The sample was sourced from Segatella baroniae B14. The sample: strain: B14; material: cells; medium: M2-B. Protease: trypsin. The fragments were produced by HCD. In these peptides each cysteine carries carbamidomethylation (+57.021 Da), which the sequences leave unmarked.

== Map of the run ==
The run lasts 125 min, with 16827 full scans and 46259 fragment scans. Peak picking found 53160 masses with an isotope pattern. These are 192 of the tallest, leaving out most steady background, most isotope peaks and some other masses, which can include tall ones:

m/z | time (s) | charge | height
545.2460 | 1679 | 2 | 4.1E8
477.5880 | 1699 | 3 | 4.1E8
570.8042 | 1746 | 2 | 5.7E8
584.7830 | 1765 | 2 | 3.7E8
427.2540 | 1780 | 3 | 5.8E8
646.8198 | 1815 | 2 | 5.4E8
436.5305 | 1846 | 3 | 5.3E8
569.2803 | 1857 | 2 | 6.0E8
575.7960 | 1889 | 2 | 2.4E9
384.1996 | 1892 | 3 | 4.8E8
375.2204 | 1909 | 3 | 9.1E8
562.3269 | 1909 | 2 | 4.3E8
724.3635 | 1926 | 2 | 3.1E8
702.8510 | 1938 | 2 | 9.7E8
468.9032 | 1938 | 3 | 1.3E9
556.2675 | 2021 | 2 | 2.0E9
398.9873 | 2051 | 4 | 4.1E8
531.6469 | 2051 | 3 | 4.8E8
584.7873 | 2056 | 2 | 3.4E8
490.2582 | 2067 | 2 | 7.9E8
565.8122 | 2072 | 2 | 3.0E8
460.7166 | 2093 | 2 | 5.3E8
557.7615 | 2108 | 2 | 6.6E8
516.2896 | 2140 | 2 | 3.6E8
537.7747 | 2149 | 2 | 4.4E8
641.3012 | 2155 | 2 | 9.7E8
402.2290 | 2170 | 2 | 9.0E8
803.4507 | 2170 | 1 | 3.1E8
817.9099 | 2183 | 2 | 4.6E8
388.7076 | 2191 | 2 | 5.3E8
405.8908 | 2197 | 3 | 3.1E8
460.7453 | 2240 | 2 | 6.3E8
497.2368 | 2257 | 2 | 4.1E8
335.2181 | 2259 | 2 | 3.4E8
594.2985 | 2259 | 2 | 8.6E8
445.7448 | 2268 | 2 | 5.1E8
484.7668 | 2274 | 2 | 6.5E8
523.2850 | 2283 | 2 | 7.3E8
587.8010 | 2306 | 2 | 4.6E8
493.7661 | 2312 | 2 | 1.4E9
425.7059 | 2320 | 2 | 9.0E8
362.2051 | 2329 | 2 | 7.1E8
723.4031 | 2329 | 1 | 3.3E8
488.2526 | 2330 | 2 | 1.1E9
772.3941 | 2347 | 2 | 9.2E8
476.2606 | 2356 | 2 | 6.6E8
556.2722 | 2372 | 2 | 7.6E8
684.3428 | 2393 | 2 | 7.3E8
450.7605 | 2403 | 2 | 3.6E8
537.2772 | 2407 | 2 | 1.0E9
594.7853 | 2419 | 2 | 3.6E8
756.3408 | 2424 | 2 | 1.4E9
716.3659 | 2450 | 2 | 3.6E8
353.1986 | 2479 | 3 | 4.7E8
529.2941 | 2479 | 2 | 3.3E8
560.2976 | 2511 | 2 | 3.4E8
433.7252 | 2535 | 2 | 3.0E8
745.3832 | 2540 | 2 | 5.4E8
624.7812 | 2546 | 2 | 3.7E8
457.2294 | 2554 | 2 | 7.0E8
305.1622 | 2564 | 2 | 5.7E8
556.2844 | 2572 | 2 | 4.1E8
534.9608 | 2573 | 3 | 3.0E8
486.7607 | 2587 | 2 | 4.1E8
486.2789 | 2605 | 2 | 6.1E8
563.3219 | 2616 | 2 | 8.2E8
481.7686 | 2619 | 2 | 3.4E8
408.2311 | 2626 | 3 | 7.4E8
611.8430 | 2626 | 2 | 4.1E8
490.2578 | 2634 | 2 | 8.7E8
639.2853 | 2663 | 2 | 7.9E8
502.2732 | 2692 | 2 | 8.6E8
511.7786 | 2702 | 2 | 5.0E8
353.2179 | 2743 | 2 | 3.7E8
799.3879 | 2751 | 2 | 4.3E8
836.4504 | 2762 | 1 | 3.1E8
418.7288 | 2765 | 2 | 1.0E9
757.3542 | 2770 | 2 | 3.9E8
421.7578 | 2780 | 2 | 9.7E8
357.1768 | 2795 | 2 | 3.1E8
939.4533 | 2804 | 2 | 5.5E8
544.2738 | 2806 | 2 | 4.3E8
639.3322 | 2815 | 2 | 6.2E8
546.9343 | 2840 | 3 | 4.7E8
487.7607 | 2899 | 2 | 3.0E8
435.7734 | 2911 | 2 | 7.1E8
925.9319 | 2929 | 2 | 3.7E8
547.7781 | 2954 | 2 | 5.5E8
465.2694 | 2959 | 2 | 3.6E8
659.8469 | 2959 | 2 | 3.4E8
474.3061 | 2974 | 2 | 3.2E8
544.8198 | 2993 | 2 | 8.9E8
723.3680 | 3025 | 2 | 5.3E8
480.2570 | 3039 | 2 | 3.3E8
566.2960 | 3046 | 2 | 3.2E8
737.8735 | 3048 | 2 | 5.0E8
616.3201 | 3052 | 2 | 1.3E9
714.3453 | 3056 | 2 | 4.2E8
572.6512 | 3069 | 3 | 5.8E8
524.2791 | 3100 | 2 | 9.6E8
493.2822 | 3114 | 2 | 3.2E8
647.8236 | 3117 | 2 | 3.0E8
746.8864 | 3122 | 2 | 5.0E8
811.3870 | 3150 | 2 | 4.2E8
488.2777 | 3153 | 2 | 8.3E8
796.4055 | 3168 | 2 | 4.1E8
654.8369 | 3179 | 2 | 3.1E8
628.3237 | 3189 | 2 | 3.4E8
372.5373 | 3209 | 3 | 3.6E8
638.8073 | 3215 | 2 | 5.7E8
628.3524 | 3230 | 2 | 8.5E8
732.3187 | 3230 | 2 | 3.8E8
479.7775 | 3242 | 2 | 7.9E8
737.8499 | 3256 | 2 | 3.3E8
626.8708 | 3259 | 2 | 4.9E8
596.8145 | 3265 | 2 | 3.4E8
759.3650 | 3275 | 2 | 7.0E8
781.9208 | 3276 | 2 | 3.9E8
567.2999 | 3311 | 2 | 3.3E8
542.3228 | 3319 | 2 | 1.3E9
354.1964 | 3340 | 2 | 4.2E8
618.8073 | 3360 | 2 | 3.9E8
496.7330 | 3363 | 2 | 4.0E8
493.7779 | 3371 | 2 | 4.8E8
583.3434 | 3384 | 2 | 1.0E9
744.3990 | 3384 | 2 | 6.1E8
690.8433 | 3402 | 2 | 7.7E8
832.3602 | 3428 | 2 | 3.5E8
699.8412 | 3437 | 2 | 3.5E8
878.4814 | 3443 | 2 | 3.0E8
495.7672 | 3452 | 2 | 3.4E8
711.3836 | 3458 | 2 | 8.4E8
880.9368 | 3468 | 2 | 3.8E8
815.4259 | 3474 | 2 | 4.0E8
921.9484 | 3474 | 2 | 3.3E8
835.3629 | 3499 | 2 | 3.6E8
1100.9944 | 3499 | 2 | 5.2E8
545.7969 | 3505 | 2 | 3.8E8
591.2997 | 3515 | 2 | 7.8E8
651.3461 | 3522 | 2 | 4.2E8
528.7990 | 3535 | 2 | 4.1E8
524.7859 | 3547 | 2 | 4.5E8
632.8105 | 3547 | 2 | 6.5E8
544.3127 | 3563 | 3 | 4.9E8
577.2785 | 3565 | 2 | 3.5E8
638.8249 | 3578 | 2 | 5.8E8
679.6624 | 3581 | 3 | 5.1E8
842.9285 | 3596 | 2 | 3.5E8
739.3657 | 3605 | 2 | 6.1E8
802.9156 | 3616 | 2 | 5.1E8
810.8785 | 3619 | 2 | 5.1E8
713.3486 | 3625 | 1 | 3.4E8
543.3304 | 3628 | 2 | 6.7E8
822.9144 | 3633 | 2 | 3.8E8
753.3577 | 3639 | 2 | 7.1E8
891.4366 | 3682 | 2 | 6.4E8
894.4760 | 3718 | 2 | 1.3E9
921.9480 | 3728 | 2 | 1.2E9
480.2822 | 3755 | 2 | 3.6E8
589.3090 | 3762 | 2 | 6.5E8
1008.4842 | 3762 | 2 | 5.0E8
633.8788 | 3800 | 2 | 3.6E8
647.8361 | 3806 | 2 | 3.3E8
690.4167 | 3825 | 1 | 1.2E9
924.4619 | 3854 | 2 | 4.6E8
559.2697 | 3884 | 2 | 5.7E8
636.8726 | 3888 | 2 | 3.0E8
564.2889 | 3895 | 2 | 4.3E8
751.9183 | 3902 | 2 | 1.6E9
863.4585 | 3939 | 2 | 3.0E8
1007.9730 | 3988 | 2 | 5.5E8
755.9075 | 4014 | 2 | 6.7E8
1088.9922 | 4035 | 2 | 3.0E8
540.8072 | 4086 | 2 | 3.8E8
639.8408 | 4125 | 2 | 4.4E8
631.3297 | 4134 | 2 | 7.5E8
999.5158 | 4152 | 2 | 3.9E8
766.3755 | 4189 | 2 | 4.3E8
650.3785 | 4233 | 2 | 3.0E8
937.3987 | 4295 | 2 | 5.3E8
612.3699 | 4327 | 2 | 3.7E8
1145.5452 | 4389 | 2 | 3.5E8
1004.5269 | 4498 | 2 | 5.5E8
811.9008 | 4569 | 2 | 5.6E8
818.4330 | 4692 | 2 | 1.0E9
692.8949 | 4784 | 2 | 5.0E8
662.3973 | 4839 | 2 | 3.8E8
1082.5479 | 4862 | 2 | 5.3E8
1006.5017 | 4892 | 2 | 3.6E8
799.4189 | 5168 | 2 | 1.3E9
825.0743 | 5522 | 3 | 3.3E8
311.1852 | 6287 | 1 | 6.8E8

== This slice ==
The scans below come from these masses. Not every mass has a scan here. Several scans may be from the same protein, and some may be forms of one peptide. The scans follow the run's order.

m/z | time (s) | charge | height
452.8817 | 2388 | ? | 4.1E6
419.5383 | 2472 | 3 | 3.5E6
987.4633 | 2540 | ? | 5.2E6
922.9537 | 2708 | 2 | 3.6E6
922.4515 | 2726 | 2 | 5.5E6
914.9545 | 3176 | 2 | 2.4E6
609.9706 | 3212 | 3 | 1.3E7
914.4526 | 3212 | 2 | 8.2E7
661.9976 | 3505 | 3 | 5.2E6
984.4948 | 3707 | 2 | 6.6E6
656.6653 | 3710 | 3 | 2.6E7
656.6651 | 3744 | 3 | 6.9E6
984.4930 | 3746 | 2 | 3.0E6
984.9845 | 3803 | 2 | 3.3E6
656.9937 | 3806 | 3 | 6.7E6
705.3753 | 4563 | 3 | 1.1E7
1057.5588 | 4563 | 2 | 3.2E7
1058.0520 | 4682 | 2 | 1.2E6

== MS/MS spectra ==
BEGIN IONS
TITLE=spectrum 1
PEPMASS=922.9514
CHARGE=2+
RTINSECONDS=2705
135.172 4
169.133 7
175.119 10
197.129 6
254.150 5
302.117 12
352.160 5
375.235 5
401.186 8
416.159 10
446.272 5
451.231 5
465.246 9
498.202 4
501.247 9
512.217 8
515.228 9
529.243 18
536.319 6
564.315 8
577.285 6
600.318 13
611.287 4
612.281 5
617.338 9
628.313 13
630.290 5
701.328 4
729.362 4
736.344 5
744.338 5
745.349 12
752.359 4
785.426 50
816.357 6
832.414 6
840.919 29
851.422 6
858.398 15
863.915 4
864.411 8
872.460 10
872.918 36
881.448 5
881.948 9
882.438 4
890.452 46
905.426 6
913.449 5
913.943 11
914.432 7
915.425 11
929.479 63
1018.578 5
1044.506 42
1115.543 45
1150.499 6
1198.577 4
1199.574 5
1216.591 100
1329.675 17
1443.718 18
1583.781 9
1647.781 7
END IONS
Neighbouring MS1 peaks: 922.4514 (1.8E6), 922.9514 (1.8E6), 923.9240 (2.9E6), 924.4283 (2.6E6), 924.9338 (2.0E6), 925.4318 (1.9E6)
Top candidate: VPGM(ox)NITADGSPAGNATVR selected as M+1
Confidence: 0.99
Other contenders: none in contention
Ion assignments: 169.13 = a2, 175.12 = y1, 197.13 = b2, 254.15 = b3, 302.12 = internal-PGM(ox), 375.24 = y3, 401.19 = b4, 416.16 = internal-PGM(ox)N, 446.27 = y4, 451.23 = b5-64, 465.25 = y10^2, 498.20 = b5-17, 515.23 = b5, 529.24 = internal-PGM(ox)NI, 564.32 = b6-64, 600.32 = a6, 611.29 = b6-17, 617.34 = y6, 628.31 = b6, 630.29 = internal-PGM(ox)NIT, 729.36 = b7, 785.43 = y8, 840.92 = y18-64^2, 851.42 = b9-64, 863.92 = y18-18^2, 864.41 = y18-17^2, 872.46 = y9, 872.92 = y18^2, 890.45 = precursor-64^2, 913.45 = precursor-18^2, 913.94 = precursor-17^2, 915.43 = b9, 929.48 = y10, 1044.51 = y11, 1115.54 = y12, 1198.58 = y13-18, 1199.57 = y13-17, 1216.59 = y13, 1329.68 = y14, 1443.72 = y15, 1583.78 = y17-64, 1647.78 = y17

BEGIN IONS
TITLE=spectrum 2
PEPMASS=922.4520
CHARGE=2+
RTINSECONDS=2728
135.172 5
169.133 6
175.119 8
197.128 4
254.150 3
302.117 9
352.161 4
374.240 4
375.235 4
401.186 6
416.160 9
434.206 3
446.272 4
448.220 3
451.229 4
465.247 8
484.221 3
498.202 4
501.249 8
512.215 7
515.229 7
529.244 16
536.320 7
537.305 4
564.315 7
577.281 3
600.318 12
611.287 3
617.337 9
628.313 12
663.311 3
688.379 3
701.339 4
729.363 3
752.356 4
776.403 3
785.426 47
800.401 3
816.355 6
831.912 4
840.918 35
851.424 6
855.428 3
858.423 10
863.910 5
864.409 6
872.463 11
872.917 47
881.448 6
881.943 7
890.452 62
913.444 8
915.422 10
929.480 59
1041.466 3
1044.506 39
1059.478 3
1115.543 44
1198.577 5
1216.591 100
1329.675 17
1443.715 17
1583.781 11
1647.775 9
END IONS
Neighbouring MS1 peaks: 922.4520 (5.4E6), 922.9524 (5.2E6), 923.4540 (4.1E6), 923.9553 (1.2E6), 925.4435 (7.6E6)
Top candidate: VPGM(ox)NITADGSPAGNATVR
Confidence: 0.99
Other contenders: none in contention
Ion assignments: 169.13 = a2, 175.12 = y1, 197.13 = b2, 254.15 = b3, 302.12 = internal-PGM(ox), 375.24 = y3, 401.19 = b4, 416.16 = internal-PGM(ox)N, 446.27 = y4, 451.23 = b5-64, 465.25 = y10^2, 498.20 = b5-17, 515.23 = b5, 529.24 = internal-PGM(ox)NI, 564.32 = b6-64, 600.32 = a6, 611.29 = b6-17, 617.34 = y6, 628.31 = b6, 688.38 = y7, 729.36 = b7, 785.43 = y8, 800.40 = b8, 840.92 = y18-64^2, 851.42 = b9-64, 855.43 = y9-17, 863.91 = y18-18^2, 864.41 = y18-17^2, 872.46 = y9, 872.92 = y18^2, 890.45 = precursor-64^2, 913.44 = precursor-18^2, 915.42 = b9, 929.48 = y10, 1041.47 = b11-18, 1044.51 = y11, 1059.48 = b11, 1115.54 = y12, 1198.58 = y13-18, 1216.59 = y13, 1329.68 = y14, 1443.72 = y15, 1583.78 = y17-64, 1647.78 = y17

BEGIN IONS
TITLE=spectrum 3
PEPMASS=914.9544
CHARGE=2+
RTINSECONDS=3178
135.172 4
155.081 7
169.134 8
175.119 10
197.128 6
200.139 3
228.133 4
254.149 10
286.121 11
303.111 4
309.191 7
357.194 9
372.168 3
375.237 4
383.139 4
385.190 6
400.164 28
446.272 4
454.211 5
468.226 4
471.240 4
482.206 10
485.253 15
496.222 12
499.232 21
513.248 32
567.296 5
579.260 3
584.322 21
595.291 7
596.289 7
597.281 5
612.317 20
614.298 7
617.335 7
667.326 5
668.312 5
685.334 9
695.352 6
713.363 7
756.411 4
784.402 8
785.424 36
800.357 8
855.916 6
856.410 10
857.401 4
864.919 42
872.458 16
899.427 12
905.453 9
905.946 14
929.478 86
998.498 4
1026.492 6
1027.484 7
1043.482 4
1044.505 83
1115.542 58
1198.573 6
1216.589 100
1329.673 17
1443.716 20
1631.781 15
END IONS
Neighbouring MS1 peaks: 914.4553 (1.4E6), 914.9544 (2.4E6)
Top candidate: VPGMNITADGSPAGNATVR selected as M+1
Confidence: 0.99
Other contenders: none in contention
Ion assignments: 155.08 = internal-PG, 169.13 = a2, 175.12 = y1, 197.13 = b2, 200.14 = internal-NI-28, 228.13 = internal-NI, 254.15 = b3, 286.12 = internal-PGM, 303.11 = internal-GMN, 357.19 = a4, 375.24 = y3, 385.19 = b4, 400.16 = internal-PGMN, 446.27 = y4, 471.24 = a5, 482.21 = b5-17, 499.23 = b5, 513.25 = internal-PGMNI, 584.32 = a6, 595.29 = b6-17, 596.29 = b6-17 iso1, 612.32 = b6, 614.30 = internal-PGMNIT, 617.34 = y6, 695.35 = b7-18, 713.36 = b7, 784.40 = b8, 785.42 = y8, 855.92 = y18-18^2, 856.41 = y18-17^2, 864.92 = y18^2, 872.46 = y9, 899.43 = b9, 905.45 = precursor-18^2, 905.95 = precursor-17^2, 929.48 = y10, 1026.49 = y11-18, 1027.48 = y11-17, 1043.48 = b11, 1044.51 = y11, 1115.54 = y12, 1198.57 = y13-18, 1216.59 = y13, 1329.67 = y14, 1443.72 = y15, 1631.78 = y17

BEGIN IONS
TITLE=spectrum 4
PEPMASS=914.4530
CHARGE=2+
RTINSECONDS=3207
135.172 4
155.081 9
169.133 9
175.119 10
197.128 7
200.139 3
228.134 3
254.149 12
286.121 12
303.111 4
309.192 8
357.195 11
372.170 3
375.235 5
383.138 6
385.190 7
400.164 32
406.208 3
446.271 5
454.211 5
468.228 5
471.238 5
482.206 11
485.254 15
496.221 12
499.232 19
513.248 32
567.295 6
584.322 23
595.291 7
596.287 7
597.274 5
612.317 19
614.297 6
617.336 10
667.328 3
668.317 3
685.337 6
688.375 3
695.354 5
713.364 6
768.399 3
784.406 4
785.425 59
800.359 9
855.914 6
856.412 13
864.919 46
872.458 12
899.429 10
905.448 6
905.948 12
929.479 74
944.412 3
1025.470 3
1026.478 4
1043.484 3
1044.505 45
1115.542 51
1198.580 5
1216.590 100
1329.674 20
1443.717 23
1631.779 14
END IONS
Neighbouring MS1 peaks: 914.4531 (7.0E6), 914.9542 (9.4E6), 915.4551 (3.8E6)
Compared with scan 2, the neutral mass is about 16.00 Da lighter. The peaks in common include scan 2's y8, y9, y10, y11, y12, y13, y14 and y15. Moved by the same mass: scan 2's b4 to 385.19, b5 to 499.23, b6 to 612.32, b7 to 713.36, b8 to 784.41.
Top candidate: VPGMNITADGSPAGNATVR
Confidence: 0.99
Other contenders: none in contention
Ion assignments: 155.08 = internal-PG, 169.13 = a2, 175.12 = y1, 197.13 = b2, 200.14 = internal-NI-28, 228.13 = internal-NI, 254.15 = b3, 286.12 = internal-PGM, 303.11 = internal-GMN, 357.20 = a4, 375.24 = y3, 385.19 = b4, 400.16 = internal-PGMN, 446.27 = y4, 471.24 = a5, 482.21 = b5-17, 499.23 = b5, 513.25 = internal-PGMNI, 584.32 = a6, 595.29 = b6-17, 612.32 = b6, 614.30 = internal-PGMNIT, 617.34 = y6, 688.38 = y7, 695.35 = b7-18, 713.36 = b7, 768.40 = y8-17, 784.41 = b8, 785.43 = y8, 855.91 = y18-18^2, 856.41 = y18-17^2, 864.92 = y18^2, 872.46 = y9, 899.43 = b9, 905.45 = precursor-18^2, 905.95 = precursor-17^2, 929.48 = y10, 1025.47 = b11-18, 1026.48 = b11-18 iso1, 1043.48 = b11, 1044.51 = y11, 1115.54 = y12, 1198.58 = y13-18, 1216.59 = y13, 1329.67 = y14, 1443.72 = y15, 1631.78 = y17

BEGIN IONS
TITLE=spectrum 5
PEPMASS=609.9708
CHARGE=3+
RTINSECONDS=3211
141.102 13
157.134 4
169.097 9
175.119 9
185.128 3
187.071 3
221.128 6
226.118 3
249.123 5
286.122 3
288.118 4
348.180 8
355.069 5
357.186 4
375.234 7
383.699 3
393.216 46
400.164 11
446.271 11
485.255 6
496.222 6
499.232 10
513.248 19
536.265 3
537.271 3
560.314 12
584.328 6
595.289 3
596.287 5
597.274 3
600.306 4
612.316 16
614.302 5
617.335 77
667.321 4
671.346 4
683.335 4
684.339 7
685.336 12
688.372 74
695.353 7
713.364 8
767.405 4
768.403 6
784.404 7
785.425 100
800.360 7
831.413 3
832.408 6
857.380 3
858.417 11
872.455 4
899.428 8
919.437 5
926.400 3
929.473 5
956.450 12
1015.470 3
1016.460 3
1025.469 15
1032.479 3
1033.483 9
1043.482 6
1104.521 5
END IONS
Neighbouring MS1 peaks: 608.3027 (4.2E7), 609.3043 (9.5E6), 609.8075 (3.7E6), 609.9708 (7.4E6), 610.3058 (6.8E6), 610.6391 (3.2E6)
Same neutral mass as scan 4, at another charge and at about the same time. Shared peaks include that scan's y1, y3, y4, y6, y7, y8, y9 and y10.
Top candidate: VPGMNITADGSPAGNATVR
Confidence: 0.98
Other contenders: none in contention
Ion assignments: 141.10 = internal-PA-28, 169.10 = internal-PA, 175.12 = y1, 187.07 = internal-AD, 226.12 = internal-PAG, 286.12 = internal-PGM, 288.12 = internal-TAD, 375.23 = y3, 393.22 = y8^2, 400.16 = internal-PGMN, 446.27 = y4, 499.23 = b5, 513.25 = internal-PGMNI, 560.31 = y5, 595.29 = b6-17, 600.31 = y6-17, 612.32 = b6, 617.34 = y6, 671.35 = y7-17, 688.37 = y7, 695.35 = b7-18, 713.36 = b7, 768.40 = y8-17, 784.40 = b8, 785.43 = y8, 872.46 = y9, 899.43 = b9, 929.47 = y10, 956.45 = b10, 1025.47 = b11-18, 1043.48 = b11

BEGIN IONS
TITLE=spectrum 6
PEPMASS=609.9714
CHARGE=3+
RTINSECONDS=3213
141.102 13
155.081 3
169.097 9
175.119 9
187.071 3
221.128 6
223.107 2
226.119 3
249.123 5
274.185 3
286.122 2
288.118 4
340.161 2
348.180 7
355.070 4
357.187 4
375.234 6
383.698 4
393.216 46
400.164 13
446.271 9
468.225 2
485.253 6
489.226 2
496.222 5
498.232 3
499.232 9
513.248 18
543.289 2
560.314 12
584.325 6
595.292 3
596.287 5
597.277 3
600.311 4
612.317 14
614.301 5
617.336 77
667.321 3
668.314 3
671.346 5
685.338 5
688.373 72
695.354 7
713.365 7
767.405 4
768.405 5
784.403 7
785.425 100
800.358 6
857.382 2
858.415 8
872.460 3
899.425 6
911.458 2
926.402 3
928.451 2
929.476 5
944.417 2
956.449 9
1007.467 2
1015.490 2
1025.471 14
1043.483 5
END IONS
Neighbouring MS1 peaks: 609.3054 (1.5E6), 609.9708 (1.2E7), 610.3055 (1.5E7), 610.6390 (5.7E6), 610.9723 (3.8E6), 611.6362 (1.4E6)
The same neutral mass as scan 4, in a different charge state and at about the same time. Shared peaks include that scan's y1, y3, y4, y6, y7, y8, y9 and y10.
Top candidate: VPGMNITADGSPAGNATVR
Confidence: 0.99
Other contenders: none in contention
Ion assignments: 141.10 = internal-PA-28, 155.08 = internal-PG, 169.10 = internal-PA, 175.12 = y1, 187.07 = internal-AD, 226.12 = internal-PAG, 274.19 = y2, 286.12 = internal-PGM, 288.12 = internal-TAD, 340.16 = internal-PAGN, 375.23 = y3, 393.22 = y8^2, 400.16 = internal-PGMN, 446.27 = y4, 499.23 = b5, 513.25 = internal-PGMNI, 543.29 = y5-17, 560.31 = y5, 584.33 = a6, 595.29 = b6-17, 600.31 = y6-17, 612.32 = b6, 617.34 = y6, 671.35 = y7-17, 688.37 = y7, 695.35 = b7-18, 713.37 = b7, 768.41 = y8-17, 784.40 = b8, 785.43 = y8, 872.46 = y9, 899.43 = b9, 928.45 = a10, 929.48 = y10, 956.45 = b10, 1015.49 = a11, 1025.47 = b11-18, 1043.48 = b11

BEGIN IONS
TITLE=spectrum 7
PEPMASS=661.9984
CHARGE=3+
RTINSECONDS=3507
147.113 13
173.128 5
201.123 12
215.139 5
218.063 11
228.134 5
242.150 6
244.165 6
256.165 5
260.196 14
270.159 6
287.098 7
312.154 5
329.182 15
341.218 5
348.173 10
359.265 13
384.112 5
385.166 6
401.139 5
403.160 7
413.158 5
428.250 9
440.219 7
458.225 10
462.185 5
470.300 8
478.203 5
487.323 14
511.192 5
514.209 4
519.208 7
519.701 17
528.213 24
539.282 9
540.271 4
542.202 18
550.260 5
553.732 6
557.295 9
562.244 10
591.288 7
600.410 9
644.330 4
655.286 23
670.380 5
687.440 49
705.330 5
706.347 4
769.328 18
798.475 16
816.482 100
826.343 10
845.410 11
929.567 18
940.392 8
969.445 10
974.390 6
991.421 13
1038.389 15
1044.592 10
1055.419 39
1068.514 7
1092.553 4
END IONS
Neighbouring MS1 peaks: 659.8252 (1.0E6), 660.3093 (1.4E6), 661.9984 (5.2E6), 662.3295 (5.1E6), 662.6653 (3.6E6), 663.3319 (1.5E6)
Top candidate: AGM(ox)HELNGNDIESIQVLK
Confidence: 0.99
Other contenders: none in contention
Ion assignments: 147.11 = y1, 173.13 = internal-SI-28, 201.12 = internal-SI, 228.13 = internal-LN, 242.15 = internal-IQ, 244.17 = y4^2, 260.20 = y2, 287.10 = internal-GND, 329.18 = internal-SIQ, 341.22 = internal-IQV, 359.27 = y3, 385.17 = b7^2, 401.14 = internal-NGND, 413.16 = b4, 428.25 = internal-SIQV, 458.23 = internal-ESIQ, 462.19 = b9-17^2, 470.30 = y4-17, 478.20 = b5-64, 487.32 = y4, 514.21 = a5, 519.21 = b10-18^2, 519.70 = b10-17^2, 528.21 = b10^2, 542.20 = b5, 591.29 = b6-64, 600.41 = y5, 655.29 = b6, 687.44 = y6, 705.33 = b7-64, 769.33 = b7, 798.48 = y7-18, 816.48 = y7, 826.34 = b8, 929.57 = y8, 940.39 = b9, 991.42 = b10-64, 1038.39 = b10-17, 1044.59 = y9, 1055.42 = b10

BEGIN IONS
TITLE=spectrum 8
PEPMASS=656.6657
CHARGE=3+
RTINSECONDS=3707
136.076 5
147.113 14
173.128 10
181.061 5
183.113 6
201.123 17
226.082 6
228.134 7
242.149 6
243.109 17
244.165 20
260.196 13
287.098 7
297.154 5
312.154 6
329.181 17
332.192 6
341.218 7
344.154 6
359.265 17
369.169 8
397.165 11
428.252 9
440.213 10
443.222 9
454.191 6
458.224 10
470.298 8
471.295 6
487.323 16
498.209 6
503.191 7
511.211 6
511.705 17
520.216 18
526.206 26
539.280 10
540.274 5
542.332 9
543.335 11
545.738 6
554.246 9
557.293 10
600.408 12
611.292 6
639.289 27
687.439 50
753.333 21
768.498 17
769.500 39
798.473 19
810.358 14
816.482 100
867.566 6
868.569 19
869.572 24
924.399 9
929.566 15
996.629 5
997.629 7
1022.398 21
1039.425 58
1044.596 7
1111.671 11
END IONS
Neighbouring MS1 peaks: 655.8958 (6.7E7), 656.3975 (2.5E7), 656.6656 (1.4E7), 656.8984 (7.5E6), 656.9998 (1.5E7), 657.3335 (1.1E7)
Against scan 7, this peptide measures about 16.00 Da lighter. Shared peaks include that scan's y3, y4, y4^2, y5, y6, y7, y8 and y9. Moved by the same mass: that scan's b4 to 397.17, b5 to 526.21, b6 to 639.29, b7 to 753.33, b8 to 810.36.
Top candidate: AGMHELNGNDIESIQVLK
Confidence: 0.99
Other contenders: none in contention
Ion assignments: 147.11 = y1, 228.13 = internal-LN, 242.15 = internal-IQ, 244.17 = y4^2, 260.20 = y2, 287.10 = internal-GND, 329.18 = internal-SIQ, 341.22 = internal-IQV, 359.27 = y3, 369.17 = a4, 397.17 = b4, 428.25 = internal-SIQV, 454.19 = b9-17^2, 458.22 = internal-ESIQ, 470.30 = y4-17, 487.32 = y4, 498.21 = a5, 511.21 = b10-18^2, 511.71 = b10-17^2, 520.22 = b10^2, 526.21 = b5, 600.41 = y5, 639.29 = b6, 687.44 = y6, 753.33 = b7, 798.47 = y7-18, 810.36 = b8, 816.48 = y7, 924.40 = b9, 929.57 = y8, 1022.40 = b10-17, 1039.43 = b10, 1044.60 = y9
Likely interfering peptide: VTNQVILANLPK, 2+, precursor 655.39. Ions: 201.12 = b2, 443.22 = b4, 471.30 = y4, 542.33 = y5, 768.50 = y7, 867.57 = y8

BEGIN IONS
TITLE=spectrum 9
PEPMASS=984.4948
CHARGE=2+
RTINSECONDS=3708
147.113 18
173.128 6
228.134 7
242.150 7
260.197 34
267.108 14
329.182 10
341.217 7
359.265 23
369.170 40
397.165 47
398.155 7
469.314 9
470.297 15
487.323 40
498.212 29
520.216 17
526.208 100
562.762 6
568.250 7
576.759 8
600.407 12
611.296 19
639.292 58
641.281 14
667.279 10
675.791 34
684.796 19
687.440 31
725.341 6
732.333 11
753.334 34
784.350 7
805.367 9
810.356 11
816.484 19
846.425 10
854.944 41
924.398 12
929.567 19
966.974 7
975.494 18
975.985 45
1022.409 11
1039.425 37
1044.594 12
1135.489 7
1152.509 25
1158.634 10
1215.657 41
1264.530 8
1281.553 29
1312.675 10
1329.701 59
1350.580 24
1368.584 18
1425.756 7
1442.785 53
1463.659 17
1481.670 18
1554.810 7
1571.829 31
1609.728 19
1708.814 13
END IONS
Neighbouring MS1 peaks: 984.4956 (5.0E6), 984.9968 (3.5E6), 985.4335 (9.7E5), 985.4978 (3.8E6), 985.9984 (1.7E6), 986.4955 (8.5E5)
Same neutral mass as scan 8, in a different charge state and at about the same time. Shared peaks include that scan's y2, y3, y4, y5, y6, y7, y8 and y9.
Top candidate: AGMHELNGNDIESIQVLK
Confidence: 0.99
Other contenders: none in contention
Ion assignments: 147.11 = y1, 228.13 = internal-LN, 242.15 = internal-IQ, 260.20 = y2, 267.11 = internal-HE, 329.18 = internal-SIQ, 341.22 = internal-IQV, 359.27 = y3, 369.17 = a4, 397.17 = b4, 469.31 = y4-18, 470.30 = y4-17, 487.32 = y4, 498.21 = a5, 520.22 = b10^2, 526.21 = b5, 568.25 = b11-17^2, 576.76 = b11^2, 600.41 = y5, 611.30 = a6, 639.29 = b6, 641.28 = b12^2, 675.79 = b13-18^2, 684.80 = b13^2, 687.44 = y6, 725.34 = a7, 732.33 = b14-18^2, 753.33 = b7, 805.37 = b15^2, 810.36 = b8, 816.48 = y7, 846.43 = y15-17^2, 854.94 = y15^2, 924.40 = b9, 929.57 = y8, 975.49 = precursor-18^2, 975.99 = precursor-17^2, 1039.43 = b10, 1044.59 = y9, 1135.49 = b11-17, 1152.51 = b11, 1158.63 = y10, 1215.66 = y11, 1264.53 = b12-17, 1281.55 = b12, 1312.68 = y12-17, 1329.70 = y12, 1350.58 = b13-18, 1368.58 = b13, 1425.76 = y13-17, 1442.79 = y13, 1463.66 = b14-18, 1481.67 = b14, 1554.81 = y14-17, 1571.83 = y14, 1609.73 = b15

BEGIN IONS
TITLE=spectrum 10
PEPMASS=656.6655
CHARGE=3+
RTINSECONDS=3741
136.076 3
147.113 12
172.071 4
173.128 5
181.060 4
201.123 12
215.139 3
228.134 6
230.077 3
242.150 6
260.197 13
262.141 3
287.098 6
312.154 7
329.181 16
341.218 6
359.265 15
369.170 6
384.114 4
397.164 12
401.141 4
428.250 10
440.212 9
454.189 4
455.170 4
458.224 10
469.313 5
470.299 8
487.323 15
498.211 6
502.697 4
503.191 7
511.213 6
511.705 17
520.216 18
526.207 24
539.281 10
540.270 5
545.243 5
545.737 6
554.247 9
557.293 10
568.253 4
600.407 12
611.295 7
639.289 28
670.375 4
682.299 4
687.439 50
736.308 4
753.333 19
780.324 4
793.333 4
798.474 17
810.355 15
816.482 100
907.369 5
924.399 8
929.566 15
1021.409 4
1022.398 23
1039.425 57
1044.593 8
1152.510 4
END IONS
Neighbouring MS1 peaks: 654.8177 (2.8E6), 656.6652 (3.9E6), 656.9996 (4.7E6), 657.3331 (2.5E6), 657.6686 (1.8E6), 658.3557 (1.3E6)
Same neutral mass as scan 9, at another charge. Recurring here: that scan's y2, y3, y4, y5, y6, y7, y8 and y9.
Top candidate: AGMHELNGNDIESIQVLK
Confidence: 0.99
Other contenders: none in contention
Ion assignments: 147.11 = y1, 172.07 = internal-NG, 173.13 = internal-SI-28, 201.12 = internal-SI, 228.13 = internal-LN, 230.08 = internal-ND, 242.15 = internal-IQ, 260.20 = y2, 287.10 = internal-GND, 329.18 = internal-SIQ, 341.22 = internal-IQV, 359.27 = y3, 369.17 = a4, 397.16 = b4, 401.14 = internal-NGND, 428.25 = internal-SIQV, 454.19 = b9-17^2, 455.17 = internal-GMHE, 458.22 = internal-ESIQ, 469.31 = y4-18, 470.30 = y4-17, 487.32 = y4, 498.21 = a5, 511.21 = b10-18^2, 511.71 = b10-17^2, 520.22 = b10^2, 526.21 = b5, 600.41 = y5, 611.30 = a6, 639.29 = b6, 687.44 = y6, 736.31 = b7-17, 753.33 = b7, 793.33 = b8-17, 798.47 = y7-18, 810.36 = b8, 816.48 = y7, 907.37 = b9-17, 924.40 = b9, 929.57 = y8, 1021.41 = b10-18, 1022.40 = b10-17, 1039.43 = b10, 1044.59 = y9, 1152.51 = b11

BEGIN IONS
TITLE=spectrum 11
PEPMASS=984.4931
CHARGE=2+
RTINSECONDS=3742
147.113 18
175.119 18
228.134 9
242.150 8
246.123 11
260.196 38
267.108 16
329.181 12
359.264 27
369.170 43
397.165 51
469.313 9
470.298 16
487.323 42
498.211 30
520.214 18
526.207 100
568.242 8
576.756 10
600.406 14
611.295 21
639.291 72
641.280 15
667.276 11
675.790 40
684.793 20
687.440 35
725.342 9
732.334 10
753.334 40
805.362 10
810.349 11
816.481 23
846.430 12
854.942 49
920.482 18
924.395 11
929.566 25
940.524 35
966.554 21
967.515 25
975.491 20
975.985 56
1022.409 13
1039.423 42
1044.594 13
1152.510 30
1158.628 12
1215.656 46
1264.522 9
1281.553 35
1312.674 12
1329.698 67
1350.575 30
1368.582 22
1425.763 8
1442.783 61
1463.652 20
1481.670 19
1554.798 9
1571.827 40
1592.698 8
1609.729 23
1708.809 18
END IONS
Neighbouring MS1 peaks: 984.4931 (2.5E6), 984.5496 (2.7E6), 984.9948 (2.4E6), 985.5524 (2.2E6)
Same neutral mass as scan 10, at another charge and at about the same time. The peaks in common include scan 10's y2, y3, y4, y5, y6, y7, y8 and y9.
Top candidate: AGMHELNGNDIESIQVLK
Confidence: 0.99
Other contenders: none in contention
Ion assignments: 147.11 = y1, 228.13 = internal-LN, 242.15 = internal-IQ, 260.20 = y2, 267.11 = internal-HE, 329.18 = internal-SIQ, 359.26 = y3, 369.17 = a4, 397.17 = b4, 469.31 = y4-18, 470.30 = y4-17, 487.32 = y4, 498.21 = a5, 520.21 = b10^2, 526.21 = b5, 568.24 = b11-17^2, 576.76 = b11^2, 600.41 = y5, 611.30 = a6, 639.29 = b6, 641.28 = b12^2, 675.79 = b13-18^2, 684.79 = b13^2, 687.44 = y6, 725.34 = a7, 732.33 = b14-18^2, 753.33 = b7, 805.36 = b15^2, 810.35 = b8, 816.48 = y7, 846.43 = y15-17^2, 854.94 = y15^2, 924.40 = b9, 929.57 = y8, 975.49 = precursor-18^2, 975.99 = precursor-17^2, 1022.41 = b10-17, 1039.42 = b10, 1044.59 = y9, 1152.51 = b11, 1158.63 = y10, 1215.66 = y11, 1264.52 = b12-17, 1281.55 = b12, 1312.67 = y12-17, 1329.70 = y12, 1350.58 = b13-18, 1368.58 = b13, 1425.76 = y13-17, 1442.78 = y13, 1463.65 = b14-18, 1481.67 = b14, 1554.80 = y14-17, 1571.83 = y14, 1592.70 = b15-17, 1609.73 = b15, 1708.81 = b16

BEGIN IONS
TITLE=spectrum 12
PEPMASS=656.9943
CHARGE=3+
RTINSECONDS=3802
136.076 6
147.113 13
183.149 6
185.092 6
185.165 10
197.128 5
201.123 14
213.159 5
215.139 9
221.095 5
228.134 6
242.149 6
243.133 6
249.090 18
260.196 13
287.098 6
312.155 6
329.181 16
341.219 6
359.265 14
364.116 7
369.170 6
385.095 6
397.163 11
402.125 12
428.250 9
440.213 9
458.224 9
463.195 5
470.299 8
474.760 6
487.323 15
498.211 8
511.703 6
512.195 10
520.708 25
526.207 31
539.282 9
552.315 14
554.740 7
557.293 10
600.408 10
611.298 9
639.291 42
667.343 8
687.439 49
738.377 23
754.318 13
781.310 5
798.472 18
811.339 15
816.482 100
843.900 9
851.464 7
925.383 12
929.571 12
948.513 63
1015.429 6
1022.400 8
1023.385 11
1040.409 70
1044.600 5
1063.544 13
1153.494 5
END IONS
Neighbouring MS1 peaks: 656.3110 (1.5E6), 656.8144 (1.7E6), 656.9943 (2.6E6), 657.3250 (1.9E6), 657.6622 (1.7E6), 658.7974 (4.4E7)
Against scan 8, the neutral mass is about 0.99 Da heavier. Recurring here: that scan's y2, y3, y4, y5, y6, y7, y8 and y9. Moved by the same mass, divided by the ion's charge: that scan's b7 to 754.32, b8 to 811.34, b9 to 925.38, b10 to 1040.41, b10^2 to 520.71.
Top candidate: AGMHELN(deam)GNDIESIQVLK
Confidence: 0.99
Other contenders: none in contention
Ion assignments: 147.11 = y1, 185.17 = internal-VL-28, 201.12 = internal-SI, 213.16 = internal-VL, 215.14 = internal-EL-28, 228.13 = internal-QV, 242.15 = internal-IQ, 243.13 = internal-EL, 260.20 = y2, 287.10 = internal-N(deam)GN, 329.18 = internal-SIQ, 341.22 = internal-IQV, 359.27 = y3, 369.17 = a4, 397.16 = b4, 402.13 = internal-N(deam)GND, 428.25 = internal-SIQV, 458.22 = internal-ESIQ, 463.20 = b9^2, 470.30 = y4-17, 487.32 = y4, 498.21 = a5, 511.70 = b10-18^2, 512.20 = b10-17^2, 520.71 = b10^2, 526.21 = b5, 600.41 = y5, 611.30 = a6, 639.29 = b6, 687.44 = y6, 754.32 = b7, 798.47 = y7-18, 811.34 = b8, 816.48 = y7, 925.38 = b9, 929.57 = y8, 1022.40 = b10-18, 1023.39 = b10-17, 1040.41 = b10, 1044.60 = y9, 1153.49 = b11

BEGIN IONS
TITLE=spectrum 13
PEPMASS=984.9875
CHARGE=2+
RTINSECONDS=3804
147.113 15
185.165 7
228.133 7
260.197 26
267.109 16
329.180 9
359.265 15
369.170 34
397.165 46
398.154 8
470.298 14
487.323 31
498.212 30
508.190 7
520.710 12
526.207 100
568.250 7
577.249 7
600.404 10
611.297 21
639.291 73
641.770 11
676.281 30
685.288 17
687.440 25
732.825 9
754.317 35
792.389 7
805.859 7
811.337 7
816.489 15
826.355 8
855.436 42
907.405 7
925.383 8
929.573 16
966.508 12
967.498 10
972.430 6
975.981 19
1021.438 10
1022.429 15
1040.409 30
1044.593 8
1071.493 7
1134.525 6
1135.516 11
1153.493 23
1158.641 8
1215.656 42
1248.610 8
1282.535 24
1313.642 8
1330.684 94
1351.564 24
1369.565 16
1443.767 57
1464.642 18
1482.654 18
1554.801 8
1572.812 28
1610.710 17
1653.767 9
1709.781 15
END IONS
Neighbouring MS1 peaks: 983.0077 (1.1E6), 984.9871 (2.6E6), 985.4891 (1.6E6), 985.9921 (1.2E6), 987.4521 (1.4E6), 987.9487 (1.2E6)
The same neutral mass as scan 12, in a different charge state and at about the same time. The peaks in common include that scan's y2, y3, y4, y5, y6, y7, y8 and y9.
Top candidate: AGMHELN(deam)GNDIESIQVLK
Confidence: 0.99
Other contenders: none in contention
Ion assignments: 147.11 = y1, 228.13 = internal-QV, 260.20 = y2, 267.11 = internal-HE, 329.18 = internal-SIQ, 359.27 = y3, 369.17 = a4, 397.17 = b4, 470.30 = y4-17, 487.32 = y4, 498.21 = a5, 520.71 = b10^2, 526.21 = b5, 568.25 = b11-18^2, 577.25 = b11^2, 600.40 = y5, 611.30 = a6, 639.29 = b6, 641.77 = b12^2, 676.28 = b13-18^2, 685.29 = b13^2, 687.44 = y6, 732.83 = b14-18^2, 754.32 = b7, 805.86 = b15^2, 811.34 = b8, 816.49 = y7, 855.44 = y15^2, 925.38 = b9, 929.57 = y8, 975.98 = precursor-18^2, 1040.41 = b10, 1044.59 = y9, 1153.49 = b11, 1158.64 = y10, 1215.66 = y11, 1282.54 = b12, 1330.68 = y12, 1351.56 = b13-18, 1369.57 = b13, 1443.77 = y13, 1464.64 = b14-18, 1482.65 = b14, 1554.80 = y14-18, 1572.81 = y14, 1610.71 = b15, 1709.78 = b16

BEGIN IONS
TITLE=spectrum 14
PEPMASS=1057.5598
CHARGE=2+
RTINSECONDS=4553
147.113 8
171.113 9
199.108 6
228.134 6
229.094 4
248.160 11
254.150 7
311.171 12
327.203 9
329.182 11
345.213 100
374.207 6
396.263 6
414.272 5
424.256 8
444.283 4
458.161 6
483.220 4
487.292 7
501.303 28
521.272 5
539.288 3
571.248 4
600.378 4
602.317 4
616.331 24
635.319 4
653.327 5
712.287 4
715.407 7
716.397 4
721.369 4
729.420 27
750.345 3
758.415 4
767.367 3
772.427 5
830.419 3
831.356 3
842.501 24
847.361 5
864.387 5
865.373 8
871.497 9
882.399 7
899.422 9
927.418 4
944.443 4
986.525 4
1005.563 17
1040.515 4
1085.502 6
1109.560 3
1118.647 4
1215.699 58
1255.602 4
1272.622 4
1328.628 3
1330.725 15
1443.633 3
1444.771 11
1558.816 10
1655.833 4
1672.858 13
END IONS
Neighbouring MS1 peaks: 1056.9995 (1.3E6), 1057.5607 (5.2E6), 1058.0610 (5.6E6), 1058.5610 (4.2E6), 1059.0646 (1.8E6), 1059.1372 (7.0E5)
Top candidate: GIGTLNNNDPLYIIDGVPTK
Confidence: 0.99
Other contenders: none in contention
Ion assignments: 147.11 = y1, 171.11 = b2, 199.11 = internal-PT, 228.13 = b3, 229.09 = internal-NN, 248.16 = y2, 254.15 = internal-GVP, 311.17 = b4-18, 327.20 = y3-18, 329.18 = b4, 345.21 = y3, 374.21 = internal-PLY, 424.26 = b5-18, 444.28 = y4, 458.16 = internal-NNND, 487.29 = internal-PLYI, 501.30 = y5, 539.29 = b6-17, 600.38 = internal-PLYII, 616.33 = y6, 653.33 = b7-17, 715.41 = internal-PLYIID, 729.42 = y7, 767.37 = b8-17, 842.50 = y8, 882.40 = b9-17, 899.42 = b9, 1005.56 = y9, 1109.56 = b11, 1118.65 = y10, 1215.70 = y11, 1255.60 = b12-17, 1272.62 = b12, 1330.73 = y12, 1444.77 = y13, 1558.82 = y14, 1655.83 = y15-17, 1672.86 = y15

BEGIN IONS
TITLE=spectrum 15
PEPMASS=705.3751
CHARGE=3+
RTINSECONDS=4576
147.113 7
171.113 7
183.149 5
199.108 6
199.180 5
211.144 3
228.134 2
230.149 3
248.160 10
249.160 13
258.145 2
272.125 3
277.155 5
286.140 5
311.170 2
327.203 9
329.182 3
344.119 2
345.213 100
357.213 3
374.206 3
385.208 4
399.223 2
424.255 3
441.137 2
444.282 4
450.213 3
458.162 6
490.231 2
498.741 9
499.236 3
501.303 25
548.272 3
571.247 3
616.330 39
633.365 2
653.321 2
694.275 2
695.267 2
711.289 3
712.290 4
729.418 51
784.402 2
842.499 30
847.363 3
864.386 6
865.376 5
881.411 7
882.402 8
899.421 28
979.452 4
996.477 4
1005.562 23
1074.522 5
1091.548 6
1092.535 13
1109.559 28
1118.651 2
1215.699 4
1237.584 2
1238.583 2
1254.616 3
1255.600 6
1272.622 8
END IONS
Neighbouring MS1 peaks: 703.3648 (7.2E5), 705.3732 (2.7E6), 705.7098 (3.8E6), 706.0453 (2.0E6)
The same neutral mass as scan 14, in a different charge state and at about the same time. Shared peaks include scan 14's y4, y5, y6, y7, y8, y9, y10 and y11.
Top candidate: GIGTLNNNDPLYIIDGVPTK
Confidence: 0.99
Other contenders: none in contention
Ion assignments: 147.11 = y1, 171.11 = b2, 183.15 = internal-PL-28, 199.11 = internal-PT, 211.14 = internal-PL, 228.13 = b3, 230.15 = y2-18, 248.16 = y2, 249.16 = internal-LY-28, 272.13 = internal-DGV, 277.16 = internal-LY, 286.14 = internal-IDG, 311.17 = b4-18, 327.20 = y3-18, 329.18 = b4, 344.12 = internal-NND, 345.21 = y3, 374.21 = internal-PLY, 385.21 = internal-IDGV, 399.22 = internal-IIDG, 424.26 = b5-18, 444.28 = y4, 458.16 = internal-NNND, 501.30 = y5, 616.33 = y6, 653.32 = b7-17, 729.42 = y7, 784.40 = b8, 842.50 = y8, 881.41 = b9-18, 882.40 = b9-17, 899.42 = b9, 979.45 = b10-17, 996.48 = b10, 1005.56 = y9, 1091.55 = b11-18, 1092.54 = b11-17, 1109.56 = b11, 1118.65 = y10, 1215.70 = y11, 1254.62 = b12-18, 1255.60 = b12-17, 1272.62 = b12

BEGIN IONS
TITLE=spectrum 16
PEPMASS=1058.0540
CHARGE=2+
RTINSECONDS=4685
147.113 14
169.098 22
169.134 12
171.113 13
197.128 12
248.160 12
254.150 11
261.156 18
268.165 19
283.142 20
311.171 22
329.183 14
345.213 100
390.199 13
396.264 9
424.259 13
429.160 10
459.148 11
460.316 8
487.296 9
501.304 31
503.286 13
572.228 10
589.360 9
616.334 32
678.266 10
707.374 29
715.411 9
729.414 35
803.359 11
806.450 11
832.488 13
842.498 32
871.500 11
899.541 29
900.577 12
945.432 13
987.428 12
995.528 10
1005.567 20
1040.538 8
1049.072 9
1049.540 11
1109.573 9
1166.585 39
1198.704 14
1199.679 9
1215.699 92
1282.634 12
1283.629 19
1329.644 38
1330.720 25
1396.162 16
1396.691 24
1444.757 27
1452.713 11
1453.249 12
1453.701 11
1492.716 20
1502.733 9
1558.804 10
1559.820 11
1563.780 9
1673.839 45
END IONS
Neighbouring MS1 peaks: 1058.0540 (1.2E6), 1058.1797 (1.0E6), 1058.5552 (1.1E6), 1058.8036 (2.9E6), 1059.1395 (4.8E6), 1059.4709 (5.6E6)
Against scan 14, the neutral mass is about 0.99 Da heavier. Shared peaks include scan 14's y6, y7, y8, y9, y11, y12, y13 and y14. Moved by the same mass: that scan's y15 to 1673.84.
Top candidate: GIGTLN(deam)NNDPLYIIDGVPTK
Confidence: 0.70
Other contenders: GIGTLNN(deam)NDPLYIIDGVPTK (0.25)
The fragments leave the site open.
Ion assignments for the first candidate: 147.11 = y1, 169.13 = internal-VP-28, 171.11 = b2, 197.13 = internal-VP, 248.16 = y2, 254.15 = internal-GVP, 311.17 = b4-18, 329.18 = b4, 345.21 = y3, 424.26 = b5-18, 459.15 = internal-N(deam)NND, 501.30 = y5, 616.33 = y6, 729.41 = y7, 842.50 = y8, 1005.57 = y9, 1049.54 = precursor-17^2, 1215.70 = y11, 1330.72 = y12, 1444.76 = y13, 1558.80 = y14, 1559.82 = y14 iso1, 1673.84 = y15

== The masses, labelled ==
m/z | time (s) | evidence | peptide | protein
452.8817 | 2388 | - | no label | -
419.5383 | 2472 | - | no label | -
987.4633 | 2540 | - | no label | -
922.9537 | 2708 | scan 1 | VPGM(ox)NITADGSPAGNATVR selected as M+1 | TonB-dependent outer membrane receptor (D8DUK7)
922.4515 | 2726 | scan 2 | VPGM(ox)NITADGSPAGNATVR | TonB-dependent outer membrane receptor (D8DUK7)
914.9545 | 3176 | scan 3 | VPGMNITADGSPAGNATVR selected as M+1 | TonB-dependent outer membrane receptor (D8DUK7)
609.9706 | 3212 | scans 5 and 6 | VPGMNITADGSPAGNATVR | TonB-dependent outer membrane receptor (D8DUK7)
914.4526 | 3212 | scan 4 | VPGMNITADGSPAGNATVR | TonB-dependent outer membrane receptor (D8DUK7)
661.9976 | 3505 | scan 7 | AGM(ox)HELNGNDIESIQVLK | TonB-dependent outer membrane receptor (D8DUK7)
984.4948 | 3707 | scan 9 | AGMHELNGNDIESIQVLK | TonB-dependent outer membrane receptor (D8DUK7)
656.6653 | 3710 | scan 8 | AGMHELNGNDIESIQVLK | TonB-dependent outer membrane receptor (D8DUK7)
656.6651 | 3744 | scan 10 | AGMHELNGNDIESIQVLK | TonB-dependent outer membrane receptor (D8DUK7)
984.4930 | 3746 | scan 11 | AGMHELNGNDIESIQVLK | TonB-dependent outer membrane receptor (D8DUK7)
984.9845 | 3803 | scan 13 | AGMHELN(deam)GNDIESIQVLK | TonB-dependent outer membrane receptor (D8DUK7)
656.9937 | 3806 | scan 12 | AGMHELN(deam)GNDIESIQVLK | TonB-dependent outer membrane receptor (D8DUK7)
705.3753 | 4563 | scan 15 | GIGTLNNNDPLYIIDGVPTK | TonB-dependent outer membrane receptor (D8DUK7)
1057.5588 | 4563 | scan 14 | GIGTLNNNDPLYIIDGVPTK | TonB-dependent outer membrane receptor (D8DUK7)
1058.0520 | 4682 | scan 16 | GIGTLN(deam)NNDPLYIIDGVPTK (site uncertain) | TonB-dependent outer membrane receptor (D8DUK7)

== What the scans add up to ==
- Scans 1, 2, 3, 4, 5, 6, 7, 8, 9, 10, 11, 12, 13, 14, 15 and 16: 3 peptides of TonB-dependent outer membrane receptor (PBR_2400, D8DUK7, Segatella baroniae). These scans cover residues 131-149 and 152-189 of its 1023 residues.